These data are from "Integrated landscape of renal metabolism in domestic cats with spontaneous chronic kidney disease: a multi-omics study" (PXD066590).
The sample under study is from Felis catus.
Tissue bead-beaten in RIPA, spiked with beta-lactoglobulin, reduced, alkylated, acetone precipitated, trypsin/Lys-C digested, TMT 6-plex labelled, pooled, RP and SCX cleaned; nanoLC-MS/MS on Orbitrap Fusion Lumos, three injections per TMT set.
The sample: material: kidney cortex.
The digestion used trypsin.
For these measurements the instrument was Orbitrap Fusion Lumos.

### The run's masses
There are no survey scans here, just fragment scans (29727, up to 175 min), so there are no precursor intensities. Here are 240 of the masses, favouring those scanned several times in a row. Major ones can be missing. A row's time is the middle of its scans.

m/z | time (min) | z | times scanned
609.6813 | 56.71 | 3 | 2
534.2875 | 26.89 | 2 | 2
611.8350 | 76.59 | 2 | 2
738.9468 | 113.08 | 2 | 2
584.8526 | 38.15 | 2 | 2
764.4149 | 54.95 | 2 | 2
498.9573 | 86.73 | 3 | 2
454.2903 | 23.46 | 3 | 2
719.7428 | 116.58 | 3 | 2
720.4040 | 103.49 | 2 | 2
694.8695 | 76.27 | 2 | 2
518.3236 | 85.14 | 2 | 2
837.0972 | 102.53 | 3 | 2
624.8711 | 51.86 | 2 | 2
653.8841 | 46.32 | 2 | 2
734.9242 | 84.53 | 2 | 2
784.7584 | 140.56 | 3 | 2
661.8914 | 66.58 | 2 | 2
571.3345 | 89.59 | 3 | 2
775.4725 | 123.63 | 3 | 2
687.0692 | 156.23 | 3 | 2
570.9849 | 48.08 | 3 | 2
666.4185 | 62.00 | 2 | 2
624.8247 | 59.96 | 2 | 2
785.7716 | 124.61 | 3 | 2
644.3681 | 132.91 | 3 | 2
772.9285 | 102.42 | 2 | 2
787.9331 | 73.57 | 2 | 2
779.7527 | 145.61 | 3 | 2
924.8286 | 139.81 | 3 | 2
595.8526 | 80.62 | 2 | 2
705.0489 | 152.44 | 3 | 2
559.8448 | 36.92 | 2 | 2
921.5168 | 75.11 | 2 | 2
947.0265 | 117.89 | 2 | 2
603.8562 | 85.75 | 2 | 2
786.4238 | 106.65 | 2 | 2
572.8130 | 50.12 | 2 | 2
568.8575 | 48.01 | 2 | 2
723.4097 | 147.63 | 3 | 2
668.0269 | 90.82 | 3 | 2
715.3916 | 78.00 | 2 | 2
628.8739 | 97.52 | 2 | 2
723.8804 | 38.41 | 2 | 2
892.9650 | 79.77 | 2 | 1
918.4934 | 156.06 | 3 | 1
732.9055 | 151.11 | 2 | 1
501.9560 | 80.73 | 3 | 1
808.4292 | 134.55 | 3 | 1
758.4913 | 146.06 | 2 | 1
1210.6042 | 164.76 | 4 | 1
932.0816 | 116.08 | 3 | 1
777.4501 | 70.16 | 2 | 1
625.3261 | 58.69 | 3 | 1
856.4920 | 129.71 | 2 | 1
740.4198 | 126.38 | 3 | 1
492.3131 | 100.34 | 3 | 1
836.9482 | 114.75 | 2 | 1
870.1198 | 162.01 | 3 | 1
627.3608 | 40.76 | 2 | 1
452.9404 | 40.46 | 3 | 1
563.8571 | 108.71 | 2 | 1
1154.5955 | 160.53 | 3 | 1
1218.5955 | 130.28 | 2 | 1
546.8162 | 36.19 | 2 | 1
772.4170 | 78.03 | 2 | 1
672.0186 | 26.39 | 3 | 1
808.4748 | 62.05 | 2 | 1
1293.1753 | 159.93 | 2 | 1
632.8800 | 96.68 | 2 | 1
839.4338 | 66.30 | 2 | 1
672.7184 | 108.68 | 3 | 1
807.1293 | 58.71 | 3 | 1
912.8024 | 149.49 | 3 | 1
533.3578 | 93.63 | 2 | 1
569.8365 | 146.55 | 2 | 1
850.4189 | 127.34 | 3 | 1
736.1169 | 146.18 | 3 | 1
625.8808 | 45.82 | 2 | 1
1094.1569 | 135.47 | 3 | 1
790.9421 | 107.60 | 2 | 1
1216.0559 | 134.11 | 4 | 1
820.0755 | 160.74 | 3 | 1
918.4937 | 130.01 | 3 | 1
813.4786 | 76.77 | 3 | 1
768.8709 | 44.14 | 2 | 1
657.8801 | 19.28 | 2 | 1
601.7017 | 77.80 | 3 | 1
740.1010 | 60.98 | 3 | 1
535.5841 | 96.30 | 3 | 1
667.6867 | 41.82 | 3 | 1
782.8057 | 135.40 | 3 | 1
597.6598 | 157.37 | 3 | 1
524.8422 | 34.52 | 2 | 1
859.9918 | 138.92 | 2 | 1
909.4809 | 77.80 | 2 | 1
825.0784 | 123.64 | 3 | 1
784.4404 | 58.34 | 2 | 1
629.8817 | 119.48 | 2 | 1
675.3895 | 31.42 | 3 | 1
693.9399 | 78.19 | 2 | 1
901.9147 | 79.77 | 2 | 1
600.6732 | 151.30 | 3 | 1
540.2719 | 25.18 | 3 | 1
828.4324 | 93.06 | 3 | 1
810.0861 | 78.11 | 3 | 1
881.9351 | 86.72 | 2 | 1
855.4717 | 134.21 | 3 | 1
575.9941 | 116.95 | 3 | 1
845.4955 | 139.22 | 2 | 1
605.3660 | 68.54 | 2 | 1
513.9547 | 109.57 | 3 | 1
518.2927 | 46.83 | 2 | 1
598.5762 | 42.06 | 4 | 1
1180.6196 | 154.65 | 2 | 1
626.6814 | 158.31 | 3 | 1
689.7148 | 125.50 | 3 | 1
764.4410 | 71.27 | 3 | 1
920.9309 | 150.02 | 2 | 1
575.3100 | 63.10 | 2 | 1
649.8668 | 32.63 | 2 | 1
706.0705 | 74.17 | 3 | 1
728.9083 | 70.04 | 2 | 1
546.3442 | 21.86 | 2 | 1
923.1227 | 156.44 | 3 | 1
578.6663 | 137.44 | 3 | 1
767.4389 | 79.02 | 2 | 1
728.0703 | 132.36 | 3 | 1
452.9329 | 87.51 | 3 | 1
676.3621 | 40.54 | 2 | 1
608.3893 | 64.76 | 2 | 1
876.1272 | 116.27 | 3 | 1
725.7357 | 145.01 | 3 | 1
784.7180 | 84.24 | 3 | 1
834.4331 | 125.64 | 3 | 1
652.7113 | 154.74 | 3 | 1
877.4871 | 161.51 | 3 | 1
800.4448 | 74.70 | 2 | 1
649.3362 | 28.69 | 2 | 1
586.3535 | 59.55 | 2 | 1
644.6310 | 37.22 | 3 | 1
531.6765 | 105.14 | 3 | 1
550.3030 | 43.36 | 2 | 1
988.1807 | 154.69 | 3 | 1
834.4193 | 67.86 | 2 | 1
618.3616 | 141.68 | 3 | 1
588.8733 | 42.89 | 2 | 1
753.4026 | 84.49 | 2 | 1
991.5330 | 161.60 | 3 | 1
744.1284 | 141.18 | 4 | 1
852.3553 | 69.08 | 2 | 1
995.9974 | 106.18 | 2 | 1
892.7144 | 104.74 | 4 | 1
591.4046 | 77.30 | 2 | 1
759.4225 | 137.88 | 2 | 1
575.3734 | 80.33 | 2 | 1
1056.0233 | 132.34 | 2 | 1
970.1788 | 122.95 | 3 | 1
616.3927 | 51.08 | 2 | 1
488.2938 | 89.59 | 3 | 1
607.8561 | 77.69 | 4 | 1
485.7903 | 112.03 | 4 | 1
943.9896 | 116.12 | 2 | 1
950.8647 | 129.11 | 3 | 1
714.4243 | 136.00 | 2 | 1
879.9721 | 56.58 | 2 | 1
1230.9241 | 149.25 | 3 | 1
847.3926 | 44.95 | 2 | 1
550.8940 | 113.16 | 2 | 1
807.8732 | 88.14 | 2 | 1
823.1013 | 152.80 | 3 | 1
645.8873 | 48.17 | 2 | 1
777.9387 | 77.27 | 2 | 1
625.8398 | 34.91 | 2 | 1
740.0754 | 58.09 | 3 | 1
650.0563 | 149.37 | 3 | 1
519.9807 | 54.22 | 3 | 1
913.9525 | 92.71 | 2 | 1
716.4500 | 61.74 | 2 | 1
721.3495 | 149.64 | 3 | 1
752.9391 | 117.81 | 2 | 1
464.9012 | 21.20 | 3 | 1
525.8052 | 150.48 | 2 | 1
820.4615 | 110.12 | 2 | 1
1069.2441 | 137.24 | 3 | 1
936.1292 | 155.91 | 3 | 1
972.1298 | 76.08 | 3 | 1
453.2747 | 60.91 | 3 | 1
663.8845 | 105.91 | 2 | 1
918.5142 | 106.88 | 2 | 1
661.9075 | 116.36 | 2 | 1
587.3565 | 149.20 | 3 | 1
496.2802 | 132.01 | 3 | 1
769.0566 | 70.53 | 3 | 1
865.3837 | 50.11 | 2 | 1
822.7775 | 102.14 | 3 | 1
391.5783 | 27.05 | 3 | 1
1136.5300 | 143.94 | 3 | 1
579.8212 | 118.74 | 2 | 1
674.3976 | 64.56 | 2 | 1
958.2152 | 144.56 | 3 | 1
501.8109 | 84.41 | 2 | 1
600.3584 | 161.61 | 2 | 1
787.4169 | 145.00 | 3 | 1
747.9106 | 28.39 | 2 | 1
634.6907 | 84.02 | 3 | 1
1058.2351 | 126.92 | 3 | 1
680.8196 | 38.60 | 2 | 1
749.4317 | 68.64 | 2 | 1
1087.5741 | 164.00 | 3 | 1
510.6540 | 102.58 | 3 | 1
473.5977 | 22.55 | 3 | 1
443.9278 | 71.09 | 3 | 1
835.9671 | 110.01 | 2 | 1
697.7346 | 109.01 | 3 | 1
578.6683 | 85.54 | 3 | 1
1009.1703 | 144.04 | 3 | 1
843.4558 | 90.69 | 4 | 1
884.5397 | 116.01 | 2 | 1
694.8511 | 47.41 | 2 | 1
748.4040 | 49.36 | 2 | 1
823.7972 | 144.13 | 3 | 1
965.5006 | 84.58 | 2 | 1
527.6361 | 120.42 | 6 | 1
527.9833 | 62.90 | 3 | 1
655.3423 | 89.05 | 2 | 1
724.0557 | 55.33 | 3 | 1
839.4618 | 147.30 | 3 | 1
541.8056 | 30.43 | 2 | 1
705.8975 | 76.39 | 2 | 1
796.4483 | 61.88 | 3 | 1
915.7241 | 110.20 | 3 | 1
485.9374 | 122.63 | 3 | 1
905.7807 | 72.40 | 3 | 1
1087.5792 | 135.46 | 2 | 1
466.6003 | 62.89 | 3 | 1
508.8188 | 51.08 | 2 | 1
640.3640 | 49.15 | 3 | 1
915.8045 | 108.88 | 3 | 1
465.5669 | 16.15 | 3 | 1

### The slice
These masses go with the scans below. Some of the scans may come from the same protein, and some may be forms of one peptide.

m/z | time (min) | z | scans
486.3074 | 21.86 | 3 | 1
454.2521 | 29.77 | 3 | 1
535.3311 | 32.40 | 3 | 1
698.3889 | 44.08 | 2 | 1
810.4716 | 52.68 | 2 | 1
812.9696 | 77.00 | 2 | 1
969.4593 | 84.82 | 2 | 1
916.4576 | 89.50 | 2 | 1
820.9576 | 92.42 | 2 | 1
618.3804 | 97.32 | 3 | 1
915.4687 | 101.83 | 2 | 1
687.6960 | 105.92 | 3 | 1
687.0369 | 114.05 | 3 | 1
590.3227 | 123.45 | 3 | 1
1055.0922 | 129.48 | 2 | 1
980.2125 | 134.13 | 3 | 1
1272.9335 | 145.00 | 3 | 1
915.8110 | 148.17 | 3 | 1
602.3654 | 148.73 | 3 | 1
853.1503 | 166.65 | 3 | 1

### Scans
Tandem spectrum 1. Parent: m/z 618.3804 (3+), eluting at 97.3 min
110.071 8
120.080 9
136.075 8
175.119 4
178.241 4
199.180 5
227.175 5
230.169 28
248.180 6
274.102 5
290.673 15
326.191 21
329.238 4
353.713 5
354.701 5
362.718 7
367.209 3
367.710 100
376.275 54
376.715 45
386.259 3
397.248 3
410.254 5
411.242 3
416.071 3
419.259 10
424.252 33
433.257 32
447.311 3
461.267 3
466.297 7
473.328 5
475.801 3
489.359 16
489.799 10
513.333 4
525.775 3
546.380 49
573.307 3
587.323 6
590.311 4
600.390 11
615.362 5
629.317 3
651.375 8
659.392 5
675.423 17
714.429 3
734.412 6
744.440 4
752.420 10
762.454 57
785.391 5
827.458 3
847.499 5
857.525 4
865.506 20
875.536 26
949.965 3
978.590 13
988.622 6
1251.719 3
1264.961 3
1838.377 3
Best match: (tmt)-VHNATLILSEGLK(tmt), high
From: Glycine cleavage system P protein (GLDC, A0ABI7X759)
Ion assignments: imm. H 110.071, internal LI-CO 199.180, internal LI 227.175, intact tag 230.169, internal SEG 274.102, b3^2 290.673, b4^2 326.191, b1 329.238, b5-H2O^2 367.710, y1 376.275, b5^2 376.715, b6-H2O^2 424.252, b6^2 433.257, b2 466.297, y2 489.359, b7^2 489.799, y3 546.380, b4 651.375, y4 675.423, b5-H2O 734.412, y5-H2O 744.440, b5 752.420, y5 762.454, b6-H2O 847.499, y6-H2O 857.525, b6 865.506, y6 875.536, b7 978.590, y7 988.622

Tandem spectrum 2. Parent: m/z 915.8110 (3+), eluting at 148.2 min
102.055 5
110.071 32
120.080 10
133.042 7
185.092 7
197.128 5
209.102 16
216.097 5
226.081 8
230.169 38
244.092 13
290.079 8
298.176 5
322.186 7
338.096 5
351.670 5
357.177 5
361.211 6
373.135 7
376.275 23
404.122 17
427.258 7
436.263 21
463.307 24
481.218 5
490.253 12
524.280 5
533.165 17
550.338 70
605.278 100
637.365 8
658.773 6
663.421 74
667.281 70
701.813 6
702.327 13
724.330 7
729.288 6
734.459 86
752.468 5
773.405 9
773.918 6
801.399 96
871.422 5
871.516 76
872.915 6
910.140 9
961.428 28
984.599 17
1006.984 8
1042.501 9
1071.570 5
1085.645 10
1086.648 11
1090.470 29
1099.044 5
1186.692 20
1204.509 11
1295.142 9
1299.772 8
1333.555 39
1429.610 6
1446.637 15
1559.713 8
Best match: (tmt)-MEDPVC(cam)ENEILTTLHAISSK(tmt), high
From: Glycine cleavage system P protein (GLDC, A0ABI7X759)
Ion assignments: imm. E 102.055, imm. H 110.071, imm. C(cam) 133.042, internal PV 197.128, internal HA 209.102, internal EN-CO 216.097, internal EN-H2O 226.081, intact tag 230.169, internal EN 244.092, internal C(cam)E 290.079, internal LHA 322.186, internal NEI 357.177, b1 361.211, internal ENE 373.135, y1 376.275, internal C(cam)EN 404.122, y6-H2O^2 427.258, y6^2 436.263, y2 463.307, b2 490.253, internal C(cam)ENE 533.165, y3 550.338, b3 605.278, y4 663.421, b4 702.327, internal PVC(cam)ENE 729.288, y5 734.459, a5 773.405, b5 801.399, y6 871.516, p-NH3^3 910.140, b6 961.428, y7 984.599, y8 1085.645, y8+i 1086.648, b7 1090.470, y9 1186.692, b8 1204.509, y10 1299.772, b9 1333.555, b10-NH3 1429.610, b10 1446.637, b11 1559.713

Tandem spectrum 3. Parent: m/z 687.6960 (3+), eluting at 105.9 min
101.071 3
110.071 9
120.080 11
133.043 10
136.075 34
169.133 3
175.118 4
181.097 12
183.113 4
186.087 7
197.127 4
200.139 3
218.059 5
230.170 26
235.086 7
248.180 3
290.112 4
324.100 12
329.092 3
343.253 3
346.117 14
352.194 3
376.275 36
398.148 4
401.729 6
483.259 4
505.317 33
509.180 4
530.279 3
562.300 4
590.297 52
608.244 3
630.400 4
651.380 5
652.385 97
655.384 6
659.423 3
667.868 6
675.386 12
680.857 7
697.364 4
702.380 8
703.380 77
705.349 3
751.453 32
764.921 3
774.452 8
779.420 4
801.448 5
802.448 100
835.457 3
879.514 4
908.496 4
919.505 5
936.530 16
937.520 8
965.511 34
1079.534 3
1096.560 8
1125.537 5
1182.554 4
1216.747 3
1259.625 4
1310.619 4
Best match: (tmt)-SSGEIVYC(cam)GQVFEK(tmt), high
From: Large ribosomal subunit protein eL20 (A0ABI8AT15)
Ion assignments: imm. Q 101.071, imm. F 120.080, imm. C(cam) 133.043, imm. Y 136.075, internal GQ 186.087, internal C(cam)G 218.059, intact tag 230.170, internal YC(cam) 324.100, internal C(cam)GQ 346.117, y1 376.275, y2 505.317, internal YC(cam)GQ 509.180, a4 562.300, b4 590.297, y3 652.385, a5 675.386, b5 703.380, y4 751.453, a6 774.452, b6 802.448, y5 879.514, y6-NH3 919.505, y6 936.530, a7 937.520, b7 965.511, y7-NH3 1079.534, y7 1096.560, b8 1125.537, b9 1182.554, y8 1259.625, b10 1310.619

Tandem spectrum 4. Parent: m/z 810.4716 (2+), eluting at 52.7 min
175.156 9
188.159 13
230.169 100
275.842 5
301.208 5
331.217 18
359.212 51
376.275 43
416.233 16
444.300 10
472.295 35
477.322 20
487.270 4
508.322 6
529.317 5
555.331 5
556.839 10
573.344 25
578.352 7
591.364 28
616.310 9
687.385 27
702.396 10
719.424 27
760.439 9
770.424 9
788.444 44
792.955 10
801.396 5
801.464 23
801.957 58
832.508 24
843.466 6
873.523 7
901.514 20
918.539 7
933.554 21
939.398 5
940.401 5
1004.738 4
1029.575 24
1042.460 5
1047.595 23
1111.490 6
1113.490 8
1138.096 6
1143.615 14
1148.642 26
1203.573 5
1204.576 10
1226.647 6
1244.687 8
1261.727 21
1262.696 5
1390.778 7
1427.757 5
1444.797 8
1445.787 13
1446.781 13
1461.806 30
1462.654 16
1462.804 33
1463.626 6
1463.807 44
Best match: (tmt)-ELTNTLQNTK(tmt), high
From: S100A12 (E3UTY8)
Ion assignments: intact tag 230.169, a1 331.217, b1 359.212, y1 376.275, a2 444.300, b2 472.295, y2 477.322, b3-H2O 555.331, b3 573.344, y3 591.364, b4 687.385, y4-NH3 702.396, y4 719.424, b5-H2O 770.424, p-H2O^2 801.464, p-NH3^2 801.957, y5 832.508, a6 873.523, b6 901.514, y6 933.554, b7 1029.575, y7 1047.595, b8 1143.615, y8 1148.642, b9-H2O 1226.647, y9 1261.727
Another precursor seems to contribute: (tmt)-ADAEC(cam)YTAMK(tmt)/2 at m/z 809.40, with b2 416.233, b3 487.270, y3 578.352, b4 616.310, b8 1111.490

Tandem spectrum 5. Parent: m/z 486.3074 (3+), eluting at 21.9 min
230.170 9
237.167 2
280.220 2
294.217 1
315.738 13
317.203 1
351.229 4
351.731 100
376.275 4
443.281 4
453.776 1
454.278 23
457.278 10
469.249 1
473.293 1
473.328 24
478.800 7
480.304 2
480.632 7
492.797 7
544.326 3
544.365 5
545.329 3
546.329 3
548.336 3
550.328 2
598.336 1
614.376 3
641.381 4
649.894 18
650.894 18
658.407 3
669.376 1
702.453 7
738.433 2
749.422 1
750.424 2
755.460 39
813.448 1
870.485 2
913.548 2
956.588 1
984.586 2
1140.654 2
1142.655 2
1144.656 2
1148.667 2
Best match: (tmt)-K(tmt)DPNAPK(tmt), high
From: HMG box domain-containing protein (HMGB1, A0ABI7ZXN5)
Ion assignments: intact tag 230.170, y2^2 237.167, b1^2 294.217, b2^2 351.731, y1 376.275, b4^2 457.278, y2 473.328, p-H2O^3 480.304, p-NH3^3 480.632, b5^2 492.797, y3 544.365, y4-NH3 641.381, y4 658.407, b2 702.453, y5-NH3 738.433, y5 755.460, y6 870.485, b4 913.548, a5 956.588, b5 984.586

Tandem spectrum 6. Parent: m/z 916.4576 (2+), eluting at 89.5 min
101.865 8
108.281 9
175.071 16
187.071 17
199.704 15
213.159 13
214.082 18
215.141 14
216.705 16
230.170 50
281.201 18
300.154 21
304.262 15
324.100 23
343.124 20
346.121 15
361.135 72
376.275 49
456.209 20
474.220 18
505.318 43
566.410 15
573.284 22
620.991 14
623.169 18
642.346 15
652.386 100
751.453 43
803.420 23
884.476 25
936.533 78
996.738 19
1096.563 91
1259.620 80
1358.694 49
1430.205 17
Against scan 3, the neutral mass is about 229.17 Da lighter. The peaks in common include that scan's y1, y2, y3, y4, y6, y7 and y8. Shifted by that mass: that scan's b4 to 361.135, b5 to 474.220, b6 to 573.284.
Best match: SSGEIVYC(cam)GQVFEK(tmt), high
From: Large ribosomal subunit protein eL20 (A0ABI8AT15)
Ion assignments: b2 175.071, internal GE 187.071, internal IV 213.159, b3-H2O 214.082, intact tag 230.170, internal GEI 300.154, internal YC(cam) 324.100, b4-H2O 343.124, b4 361.135, y1 376.275, b5-H2O 456.209, b5 474.220, y2 505.318, b6 573.284, y3 652.386, y4 751.453, y6 936.533, y7 1096.563, y8 1259.620, y9 1358.694

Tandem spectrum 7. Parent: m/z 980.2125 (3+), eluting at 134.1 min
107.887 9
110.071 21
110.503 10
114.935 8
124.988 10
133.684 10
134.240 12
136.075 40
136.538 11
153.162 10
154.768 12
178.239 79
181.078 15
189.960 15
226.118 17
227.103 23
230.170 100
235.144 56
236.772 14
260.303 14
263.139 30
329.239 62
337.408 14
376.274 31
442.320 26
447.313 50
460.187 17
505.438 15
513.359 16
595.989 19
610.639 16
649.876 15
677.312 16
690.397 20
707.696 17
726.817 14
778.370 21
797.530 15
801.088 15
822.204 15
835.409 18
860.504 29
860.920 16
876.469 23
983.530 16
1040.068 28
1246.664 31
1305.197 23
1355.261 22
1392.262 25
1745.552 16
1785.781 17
Best match: (tmt)-VIATFAC(cam)SGEK(tmt)EVN(deam)LAVQDAK(tmt), medium
From: Aldehyde dehydrogenase domain-containing protein (ALDH9A1, A0ABI7W1M2), if the peptide is right
Ion assignments: intact tag 230.170, b1 329.239, y1 376.274, b2 442.320, y2 447.313, b3 513.359, y4 690.397, y6 860.504, b12^2 876.469, b14^2 983.530, b15^2 1040.068, b19^2 1246.664

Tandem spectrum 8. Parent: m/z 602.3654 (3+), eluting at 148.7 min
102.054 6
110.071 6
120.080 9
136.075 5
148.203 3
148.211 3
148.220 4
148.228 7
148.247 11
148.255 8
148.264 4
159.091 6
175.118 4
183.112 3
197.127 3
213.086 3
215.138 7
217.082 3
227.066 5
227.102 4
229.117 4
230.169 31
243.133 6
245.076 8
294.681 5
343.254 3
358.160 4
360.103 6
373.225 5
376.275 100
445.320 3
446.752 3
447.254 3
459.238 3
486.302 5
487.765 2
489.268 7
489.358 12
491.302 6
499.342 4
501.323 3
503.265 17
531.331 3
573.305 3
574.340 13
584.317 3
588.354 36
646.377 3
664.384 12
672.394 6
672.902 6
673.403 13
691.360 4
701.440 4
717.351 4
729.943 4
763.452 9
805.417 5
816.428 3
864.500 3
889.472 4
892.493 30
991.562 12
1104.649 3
Best match: (tmt)-VSFTVEVLLPDK(tmt), high
From: SEC14 like lipid binding 2 (SEC14L2, A0ABI7YGJ0)
Ion assignments: imm. E 102.054, imm. F 120.080, internal PD 213.086, internal VE 229.117, intact tag 230.169, y3^2 294.681, y1 376.275, y2 491.302, y3 588.354, b4-H2O 646.377, b4 664.384, y4 701.440, b5 763.452, a6 864.500, b6 892.493, b7 991.562, b8 1104.649

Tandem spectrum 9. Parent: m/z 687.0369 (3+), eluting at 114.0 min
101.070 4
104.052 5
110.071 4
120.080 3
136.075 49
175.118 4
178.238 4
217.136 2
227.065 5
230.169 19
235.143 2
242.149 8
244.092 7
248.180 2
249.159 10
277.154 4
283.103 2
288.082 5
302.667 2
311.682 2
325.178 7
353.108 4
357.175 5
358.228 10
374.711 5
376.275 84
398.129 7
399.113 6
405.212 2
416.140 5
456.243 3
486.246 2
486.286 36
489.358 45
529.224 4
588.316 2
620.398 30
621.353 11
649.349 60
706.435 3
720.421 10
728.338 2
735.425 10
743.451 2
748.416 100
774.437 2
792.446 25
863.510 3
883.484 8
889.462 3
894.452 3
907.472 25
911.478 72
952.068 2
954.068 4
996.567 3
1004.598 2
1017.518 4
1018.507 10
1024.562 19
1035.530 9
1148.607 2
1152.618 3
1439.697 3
Best match: (tmt)-QQYVYLQDGDMIK(tmt), high
From: Endoribonuclease LACTB2 (LACTB2, A0ABI7W6Y1)
Ion assignments: imm. Q 101.070, imm. M 104.052, imm. Y 136.075, intact tag 230.169, internal LQ 242.149, internal QD 244.092, internal YL-CO 249.159, internal YL 277.154, internal DGD 288.082, internal LQD 357.175, b1 358.228, y1 376.275, internal YLQ 405.212, internal QDGD 416.140, b2 486.286, y2 489.358, y3 620.398, a3 621.353, b3 649.349, a4 720.421, y4 735.425, b4 748.416, y5-H2O 774.437, y5 792.446, a5 883.484, y6-H2O 889.462, b5-NH3 894.452, y6 907.472, b5 911.478, a6 996.567, y7-H2O 1017.518, y7-NH3 1018.507, b6 1024.562, y7 1035.530, y8 1148.607, b7 1152.618, b10 1439.697

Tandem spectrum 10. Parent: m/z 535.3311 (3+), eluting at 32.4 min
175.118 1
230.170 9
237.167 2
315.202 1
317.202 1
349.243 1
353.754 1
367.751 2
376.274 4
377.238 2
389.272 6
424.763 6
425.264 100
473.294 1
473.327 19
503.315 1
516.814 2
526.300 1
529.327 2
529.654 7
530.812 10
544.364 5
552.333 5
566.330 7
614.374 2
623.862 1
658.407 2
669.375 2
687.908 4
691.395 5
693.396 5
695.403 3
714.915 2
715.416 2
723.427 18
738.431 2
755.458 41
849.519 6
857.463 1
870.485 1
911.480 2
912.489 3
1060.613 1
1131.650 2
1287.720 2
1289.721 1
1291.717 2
Relative to scan 5, this peptide measures about 147.07 Da heavier. Shared peaks include that scan's y1, y2, y2^2, y3, y4, y5 and y6. Moved by the same mass, divided by the ion's charge: scan 5's b1^2 to 367.751 (b2^2 here), b2 to 849.519 (b3 here), b2^2 to 425.264 (b3^2 here), b4 to 1060.613 (b5 here), b4^2 to 530.812 (b5^2 here).
Best match: (tmt)-FK(tmt)DPNAPK(tmt), high
From: HMG box domain-containing protein (HMGB1, A0ABI7ZXN5)
Ion assignments: intact tag 230.170, y2^2 237.167, a1 349.243, b2^2 367.751, y1 376.274, b1 377.238, b3^2 425.264, internal K(tmt)D 473.294, y2 473.327, p-H2O^3 529.327, p-NH3^3 529.654, b5^2 530.812, y3 544.364, b6^2 566.330, y7^2 614.374, y4 658.407, y5-NH3 738.431, y5 755.458, b3 849.519, y6 870.485, b5 1060.613, b6 1131.650

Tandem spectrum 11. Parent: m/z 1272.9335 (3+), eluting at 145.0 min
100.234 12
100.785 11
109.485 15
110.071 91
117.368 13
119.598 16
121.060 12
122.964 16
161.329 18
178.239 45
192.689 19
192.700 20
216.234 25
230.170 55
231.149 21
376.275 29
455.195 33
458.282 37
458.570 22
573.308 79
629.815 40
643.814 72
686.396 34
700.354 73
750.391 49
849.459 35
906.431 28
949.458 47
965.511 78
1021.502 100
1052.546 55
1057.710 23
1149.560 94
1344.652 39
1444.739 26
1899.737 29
Best match: (tmt)-IDDIYGDQHLVC(cam)TC(cam)PPMEVYESPFSEEK(tmt), fairly high
From: Glycine cleavage system P protein (GLDC, A0ABI7X759)
Ion assignments: imm. H 110.071, intact tag 230.170, y1 376.275, internal PPME 455.195, b2 458.282, b3 573.308, b9^2 643.814, b4 686.396, b10^2 700.354, b5 849.459, y14^2 949.458, y6 965.511, b7 1021.502, y7 1052.546, b8 1149.560, y9 1344.652

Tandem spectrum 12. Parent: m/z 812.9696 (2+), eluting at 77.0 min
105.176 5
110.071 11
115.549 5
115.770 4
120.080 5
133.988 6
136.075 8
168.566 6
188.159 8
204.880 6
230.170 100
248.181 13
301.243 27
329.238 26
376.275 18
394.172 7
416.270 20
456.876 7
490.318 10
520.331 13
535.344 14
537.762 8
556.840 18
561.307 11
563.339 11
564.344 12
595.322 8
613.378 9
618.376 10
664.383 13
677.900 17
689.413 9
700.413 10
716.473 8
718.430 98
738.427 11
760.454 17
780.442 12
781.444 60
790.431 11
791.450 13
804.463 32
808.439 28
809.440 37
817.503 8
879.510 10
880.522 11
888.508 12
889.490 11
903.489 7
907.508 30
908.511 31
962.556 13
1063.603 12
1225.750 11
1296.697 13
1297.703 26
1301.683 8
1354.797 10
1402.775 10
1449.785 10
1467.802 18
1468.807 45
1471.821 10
Best match: (tmt)-VSFTGSVPTGSK(tmt), high
From: Aldehyde dehydrogenase domain-containing protein (ALDH9A1, A0ABI7W1M2)
Ion assignments: imm. F 120.080, intact tag 230.170, a1 301.243, b1 329.238, y1 376.275, b2 416.270, y3 520.331, a3 535.344, b3 563.339, b4 664.383, y5-H2O 700.413, y5 718.430, a6 780.442, b6-H2O 790.431, p-NH3^2 804.463, b6 808.439, y6 817.503, a7 879.510, b7-H2O 889.490, b7 907.508, b7+i 908.511, y11 1296.697

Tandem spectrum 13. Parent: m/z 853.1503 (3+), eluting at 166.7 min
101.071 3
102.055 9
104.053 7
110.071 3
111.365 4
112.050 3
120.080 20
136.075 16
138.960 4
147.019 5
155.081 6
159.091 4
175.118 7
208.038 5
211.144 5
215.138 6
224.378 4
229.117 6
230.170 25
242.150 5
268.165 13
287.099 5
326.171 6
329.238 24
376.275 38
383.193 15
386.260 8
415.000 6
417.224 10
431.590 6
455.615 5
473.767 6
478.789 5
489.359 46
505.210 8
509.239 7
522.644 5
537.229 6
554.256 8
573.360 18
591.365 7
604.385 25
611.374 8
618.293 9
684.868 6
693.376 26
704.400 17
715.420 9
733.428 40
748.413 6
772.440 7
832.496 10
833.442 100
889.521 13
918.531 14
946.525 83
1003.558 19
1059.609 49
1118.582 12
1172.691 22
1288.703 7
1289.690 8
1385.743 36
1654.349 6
Best match: (tmt)-VPFMELIIPGLDNGVEDLK(tmt), high
From: Sulfotransferase (LOC101086557, A0ABI7X3L8)
Ion assignments: imm. E 102.055, imm. M 104.053, imm. F 120.080, internal PG 155.081, internal IP 211.144, internal LD 229.117, intact tag 230.170, internal IPG 268.165, internal DNG 287.099, b1 329.238, y1 376.275, internal PGLD 383.193, y2 489.359, internal PFME 505.210, internal PGLDNG 554.256, b3 573.360, y3 604.385, internal PFMEL 618.293, y11-NH3^2 684.868, y11^2 693.376, b4 704.400, y4-H2O 715.420, y4 733.428, y5 832.496, b5 833.442, y6 889.521, a6 918.531, b6 946.525, y7 1003.558, b7 1059.609, y8 1118.582, b8 1172.691, y10 1288.703, y11 1385.743

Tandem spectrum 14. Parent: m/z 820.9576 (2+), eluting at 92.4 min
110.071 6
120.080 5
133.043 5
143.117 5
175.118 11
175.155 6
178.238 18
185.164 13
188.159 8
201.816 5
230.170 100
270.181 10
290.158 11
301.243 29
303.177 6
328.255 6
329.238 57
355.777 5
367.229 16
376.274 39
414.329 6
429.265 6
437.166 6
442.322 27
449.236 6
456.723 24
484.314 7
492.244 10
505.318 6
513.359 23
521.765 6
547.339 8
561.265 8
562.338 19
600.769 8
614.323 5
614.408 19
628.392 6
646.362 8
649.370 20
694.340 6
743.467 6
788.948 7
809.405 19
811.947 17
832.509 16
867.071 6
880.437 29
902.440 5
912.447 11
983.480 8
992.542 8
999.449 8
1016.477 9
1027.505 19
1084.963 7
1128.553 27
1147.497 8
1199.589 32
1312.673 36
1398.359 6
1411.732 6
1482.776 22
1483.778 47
Best match: (tmt)-VIATFAC(cam)SGEK(tmt), high
From: Aldehyde dehydrogenase domain-containing protein (ALDH9A1, A0ABI7W1M2)
Ion assignments: imm. F 120.080, imm. C(cam) 133.043, intact tag 230.170, a1 301.243, b1 329.238, y1 376.274, a2 414.329, b2 442.322, y2 505.318, b3 513.359, y3 562.338, b4 614.408, y4 649.370, b5-H2O 743.467, y5 809.405, p-H2O^2 811.947, b6 832.509, y6 880.437, b7 992.542, y7 1027.505, y8 1128.553, y9 1199.589, y10 1312.673

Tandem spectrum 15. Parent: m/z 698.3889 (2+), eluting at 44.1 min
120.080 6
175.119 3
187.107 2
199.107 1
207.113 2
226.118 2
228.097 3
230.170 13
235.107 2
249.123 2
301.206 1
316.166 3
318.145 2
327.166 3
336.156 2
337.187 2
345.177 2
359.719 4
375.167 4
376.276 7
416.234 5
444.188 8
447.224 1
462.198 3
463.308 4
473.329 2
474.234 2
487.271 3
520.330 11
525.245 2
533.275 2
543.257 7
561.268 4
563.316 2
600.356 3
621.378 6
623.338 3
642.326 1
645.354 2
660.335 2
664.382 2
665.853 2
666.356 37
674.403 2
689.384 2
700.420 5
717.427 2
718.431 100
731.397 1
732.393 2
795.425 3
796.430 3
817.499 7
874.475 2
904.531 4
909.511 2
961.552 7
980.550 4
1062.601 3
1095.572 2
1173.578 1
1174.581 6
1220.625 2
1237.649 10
Relative to scan 12, the neutral mass is about 229.16 Da lighter. Recurring here: scan 12's y1, y3, y5 and y6. Moved by the same mass: that scan's b2 to 187.107.
Best match: VSFTGSVPTGSK(tmt), high
From: Aldehyde dehydrogenase domain-containing protein (ALDH9A1, A0ABI7W1M2)
Ion assignments: imm. F 120.080, b2 187.107, internal PT 199.107, internal SF-CO 207.113, intact tag 230.170, internal SF 235.107, internal FT 249.123, b3-H2O 316.166, internal SFT-H2O 318.145, internal SFT 336.156, internal TGSV 345.177, y1 376.276, y2 463.308, b5-H2O 474.234, y3 520.330, b6-H2O 561.268, y4 621.378, b7-H2O 660.335, p-H2O^2 689.384, y5-H2O 700.420, y5 718.431, y6 817.499, y7 904.531, y8 961.552, y9 1062.601

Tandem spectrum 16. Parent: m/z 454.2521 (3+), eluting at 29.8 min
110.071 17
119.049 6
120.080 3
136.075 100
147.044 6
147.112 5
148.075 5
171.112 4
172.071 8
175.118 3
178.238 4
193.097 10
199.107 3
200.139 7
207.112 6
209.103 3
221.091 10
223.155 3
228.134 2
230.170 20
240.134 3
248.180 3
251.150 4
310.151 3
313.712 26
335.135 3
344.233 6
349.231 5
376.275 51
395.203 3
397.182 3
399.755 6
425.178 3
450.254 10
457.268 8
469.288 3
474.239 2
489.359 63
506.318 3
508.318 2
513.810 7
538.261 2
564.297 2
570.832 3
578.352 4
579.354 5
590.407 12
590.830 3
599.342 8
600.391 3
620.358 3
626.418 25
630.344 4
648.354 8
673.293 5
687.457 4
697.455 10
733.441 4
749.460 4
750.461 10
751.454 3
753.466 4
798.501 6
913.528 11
Best match: YGNIDTAHLK(tmt), high
From: Glycine cleavage system P protein (GLDC, A0ABI7X759)
Ion assignments: imm. H 110.071, imm. Y 136.075, internal GN 172.071, a2 193.097, internal NI-CO 200.139, internal AH 209.103, b2 221.091, internal HL-CO 223.155, internal NI 228.134, intact tag 230.170, internal HL 251.150, internal TAH 310.151, y3^2 313.712, b3 335.135, y4^2 349.231, y1 376.275, y5^2 399.755, internal DTAH 425.178, y6^2 457.268, y2 489.359, y7^2 513.810, y8^2 570.832, y9-NH3^2 590.830, y9^2 599.342, y3 626.418, y4 697.455, y5 798.501, y6 913.528

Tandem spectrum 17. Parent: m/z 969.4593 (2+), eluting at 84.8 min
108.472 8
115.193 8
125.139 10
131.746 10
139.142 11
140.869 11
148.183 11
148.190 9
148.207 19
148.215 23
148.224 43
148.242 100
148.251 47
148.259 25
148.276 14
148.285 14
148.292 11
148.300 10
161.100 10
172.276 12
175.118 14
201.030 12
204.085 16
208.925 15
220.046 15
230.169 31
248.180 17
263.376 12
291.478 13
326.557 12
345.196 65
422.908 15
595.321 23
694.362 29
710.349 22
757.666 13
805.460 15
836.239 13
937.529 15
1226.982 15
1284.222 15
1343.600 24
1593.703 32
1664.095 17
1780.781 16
Best match: (tmt)-N(deam)SYVAGQYDDVASYR, low
From: Glucose-6-phosphate 1-dehydrogenase (G6PD, A0ABI7VT50), if the peptide is right
Ion assignments: y1 175.118, intact tag 230.169, b1 345.196, y5 595.321, b4 694.362, y6 710.349, b10 1343.600, y14 1593.703

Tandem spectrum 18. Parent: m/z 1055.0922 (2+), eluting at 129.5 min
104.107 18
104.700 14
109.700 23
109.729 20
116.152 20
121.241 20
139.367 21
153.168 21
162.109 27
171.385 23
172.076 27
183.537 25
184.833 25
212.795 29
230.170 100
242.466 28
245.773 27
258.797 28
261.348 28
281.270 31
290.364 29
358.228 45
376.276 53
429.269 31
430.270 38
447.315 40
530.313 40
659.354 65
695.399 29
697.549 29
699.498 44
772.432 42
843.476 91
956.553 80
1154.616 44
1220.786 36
Best match: (tmt)-QATEIAILNANYMAK(tmt), high
From: Glycine cleavage system P protein (GLDC, A0ABI7X759)
Ion assignments: intact tag 230.170, b1 358.228, y1 376.276, b2 429.269, y2 447.315, b3 530.313, b4 659.354, b5 772.432, b6 843.476, b7 956.553

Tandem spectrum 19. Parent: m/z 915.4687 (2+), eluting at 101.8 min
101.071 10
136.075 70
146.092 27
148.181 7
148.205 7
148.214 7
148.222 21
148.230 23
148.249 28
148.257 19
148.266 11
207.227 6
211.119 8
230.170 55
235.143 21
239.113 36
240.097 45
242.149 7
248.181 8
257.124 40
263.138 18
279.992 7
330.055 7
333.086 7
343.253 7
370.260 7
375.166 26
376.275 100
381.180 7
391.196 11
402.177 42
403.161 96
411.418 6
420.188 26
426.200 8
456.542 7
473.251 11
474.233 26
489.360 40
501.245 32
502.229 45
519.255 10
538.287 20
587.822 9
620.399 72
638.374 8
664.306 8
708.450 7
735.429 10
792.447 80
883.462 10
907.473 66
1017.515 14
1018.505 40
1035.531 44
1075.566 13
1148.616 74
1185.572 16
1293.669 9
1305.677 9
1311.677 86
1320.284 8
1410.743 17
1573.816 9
Against scan 9, this peptide measures about 229.17 Da lighter. Recurring here: that scan's y1, y2, y3, y4, y5, y6, y7 and y8. Shifted by that mass: that scan's b2 to 257.124, b3 to 420.188, b4 to 519.255.
Best match: QQYVYLQDGDMIK(tmt), high
From: Endoribonuclease LACTB2 (LACTB2, A0ABI7W6Y1)
Ion assignments: a1 101.071, imm. Y 136.075, intact tag 230.170, internal YV-CO 235.143, b2-H2O 239.113, b2-NH3 240.097, internal LQ 242.149, b2 257.124, internal YV 263.138, y1 376.275, internal QYV 391.196, b3-H2O 402.177, b3-NH3 403.161, b3 420.188, internal YVY 426.200, y2 489.360, b4-H2O 501.245, b4-NH3 502.229, b4 519.255, y3 620.399, b5-H2O 664.306, y4 735.429, y5 792.447, y6 907.473, y7-H2O 1017.515, y7-NH3 1018.505, y7 1035.531, y8 1148.616, y9-H2O 1293.669, y9 1311.677, y10 1410.743, y11 1573.816

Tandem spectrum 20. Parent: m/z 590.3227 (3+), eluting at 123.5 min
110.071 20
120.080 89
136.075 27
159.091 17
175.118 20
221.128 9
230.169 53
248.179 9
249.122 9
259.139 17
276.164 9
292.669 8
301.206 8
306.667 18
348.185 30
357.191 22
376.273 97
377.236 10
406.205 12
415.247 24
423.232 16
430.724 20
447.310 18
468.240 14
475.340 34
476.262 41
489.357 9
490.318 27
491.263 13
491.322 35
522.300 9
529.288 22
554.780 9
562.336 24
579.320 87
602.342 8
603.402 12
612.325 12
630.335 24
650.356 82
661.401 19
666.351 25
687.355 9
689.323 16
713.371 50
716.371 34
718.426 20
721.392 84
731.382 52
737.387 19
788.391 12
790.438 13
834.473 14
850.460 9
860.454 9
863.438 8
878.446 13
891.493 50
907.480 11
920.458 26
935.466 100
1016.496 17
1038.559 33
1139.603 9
Best match: (tmt)-ANNTTFGLAAGVFTR, high
From: Aldehyde dehydrogenase domain-containing protein (ALDH9A1, A0ABI7W1M2)
Ion assignments: imm. F 120.080, y1 175.118, internal TF-CO 221.128, intact tag 230.169, internal TF 249.122, y2-NH3 259.139, y2 276.164, b1 301.206, y3-NH3 406.205, b2 415.247, y3 423.232, y4 522.300, b3 529.288, y5 579.320, a4 602.342, b4-H2O 612.325, b4 630.335, y6 650.356, b5-H2O 713.371, y7 721.392, b5 731.382, y8 834.473, a6 850.460, b6 878.446, y9 891.493, a7 907.480, b7 935.466, y10 1038.559, y11 1139.603

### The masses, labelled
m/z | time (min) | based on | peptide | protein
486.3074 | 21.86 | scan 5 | (tmt)-K(tmt)DPNAPK(tmt) | HMGB1
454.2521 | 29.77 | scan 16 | YGNIDTAHLK(tmt) | GLDC
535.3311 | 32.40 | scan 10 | (tmt)-FK(tmt)DPNAPK(tmt) | HMGB1
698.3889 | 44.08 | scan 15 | VSFTGSVPTGSK(tmt) | ALDH9A1
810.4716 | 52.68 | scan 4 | (tmt)-ELTNTLQNTK(tmt) | S100A12 (E3UTY8)
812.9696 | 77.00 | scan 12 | (tmt)-VSFTGSVPTGSK(tmt) | ALDH9A1
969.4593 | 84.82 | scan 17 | (tmt)-N(deam)SYVAGQYDDVASYR (uncertain) | G6PD, if the peptide is right
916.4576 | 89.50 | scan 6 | SSGEIVYC(cam)GQVFEK(tmt) | Large ribosomal subunit protein eL20 (A0ABI8AT15)
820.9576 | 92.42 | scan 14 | (tmt)-VIATFAC(cam)SGEK(tmt) | ALDH9A1
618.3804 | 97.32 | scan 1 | (tmt)-VHNATLILSEGLK(tmt) | GLDC
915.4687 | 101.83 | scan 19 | QQYVYLQDGDMIK(tmt) | LACTB2
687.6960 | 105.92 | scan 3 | (tmt)-SSGEIVYC(cam)GQVFEK(tmt) | Large ribosomal subunit protein eL20 (A0ABI8AT15)
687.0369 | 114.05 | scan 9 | (tmt)-QQYVYLQDGDMIK(tmt) | LACTB2
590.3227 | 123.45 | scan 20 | (tmt)-ANNTTFGLAAGVFTR | ALDH9A1
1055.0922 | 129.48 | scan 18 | (tmt)-QATEIAILNANYMAK(tmt) | GLDC
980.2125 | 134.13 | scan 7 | (tmt)-VIATFAC(cam)SGEK(tmt)EVN(deam)LAVQDAK(tmt) (uncertain) | ALDH9A1, if the peptide is right
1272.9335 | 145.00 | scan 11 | (tmt)-IDDIYGDQHLVC(cam)TC(cam)PPMEVYESPFSEEK(tmt) | GLDC
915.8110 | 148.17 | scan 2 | (tmt)-MEDPVC(cam)ENEILTTLHAISSK(tmt) | GLDC
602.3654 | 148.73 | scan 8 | (tmt)-VSFTVEVLLPDK(tmt) | SEC14L2
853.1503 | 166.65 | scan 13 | (tmt)-VPFMELIIPGLDNGVEDLK(tmt) | Sulfotransferase (A0ABI7X3L8)

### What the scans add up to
- Scans 1, 2, 11, 16 and 18: 5 peptides of Glycine cleavage system P protein (GLDC, A0ABI7X759). These scans cover residues 106-125, 410-422, 672-681, 827-841 and 988-1015 of its 1019 residues.
- Scans 5 and 10: 2 peptides of HMG box domain-containing protein (HMGB1, A0ABI7ZXN5). These scans cover residues 89-96 of its 215 residues.
- Scans 12, 14, 15 and 20: 3 peptides of Aldehyde dehydrogenase domain-containing protein (ALDH9A1, A0ABI7W1M2). These scans cover residues 63-73, 252-263 and 436-450 of its 518 residues. Scan 7 may belong here too.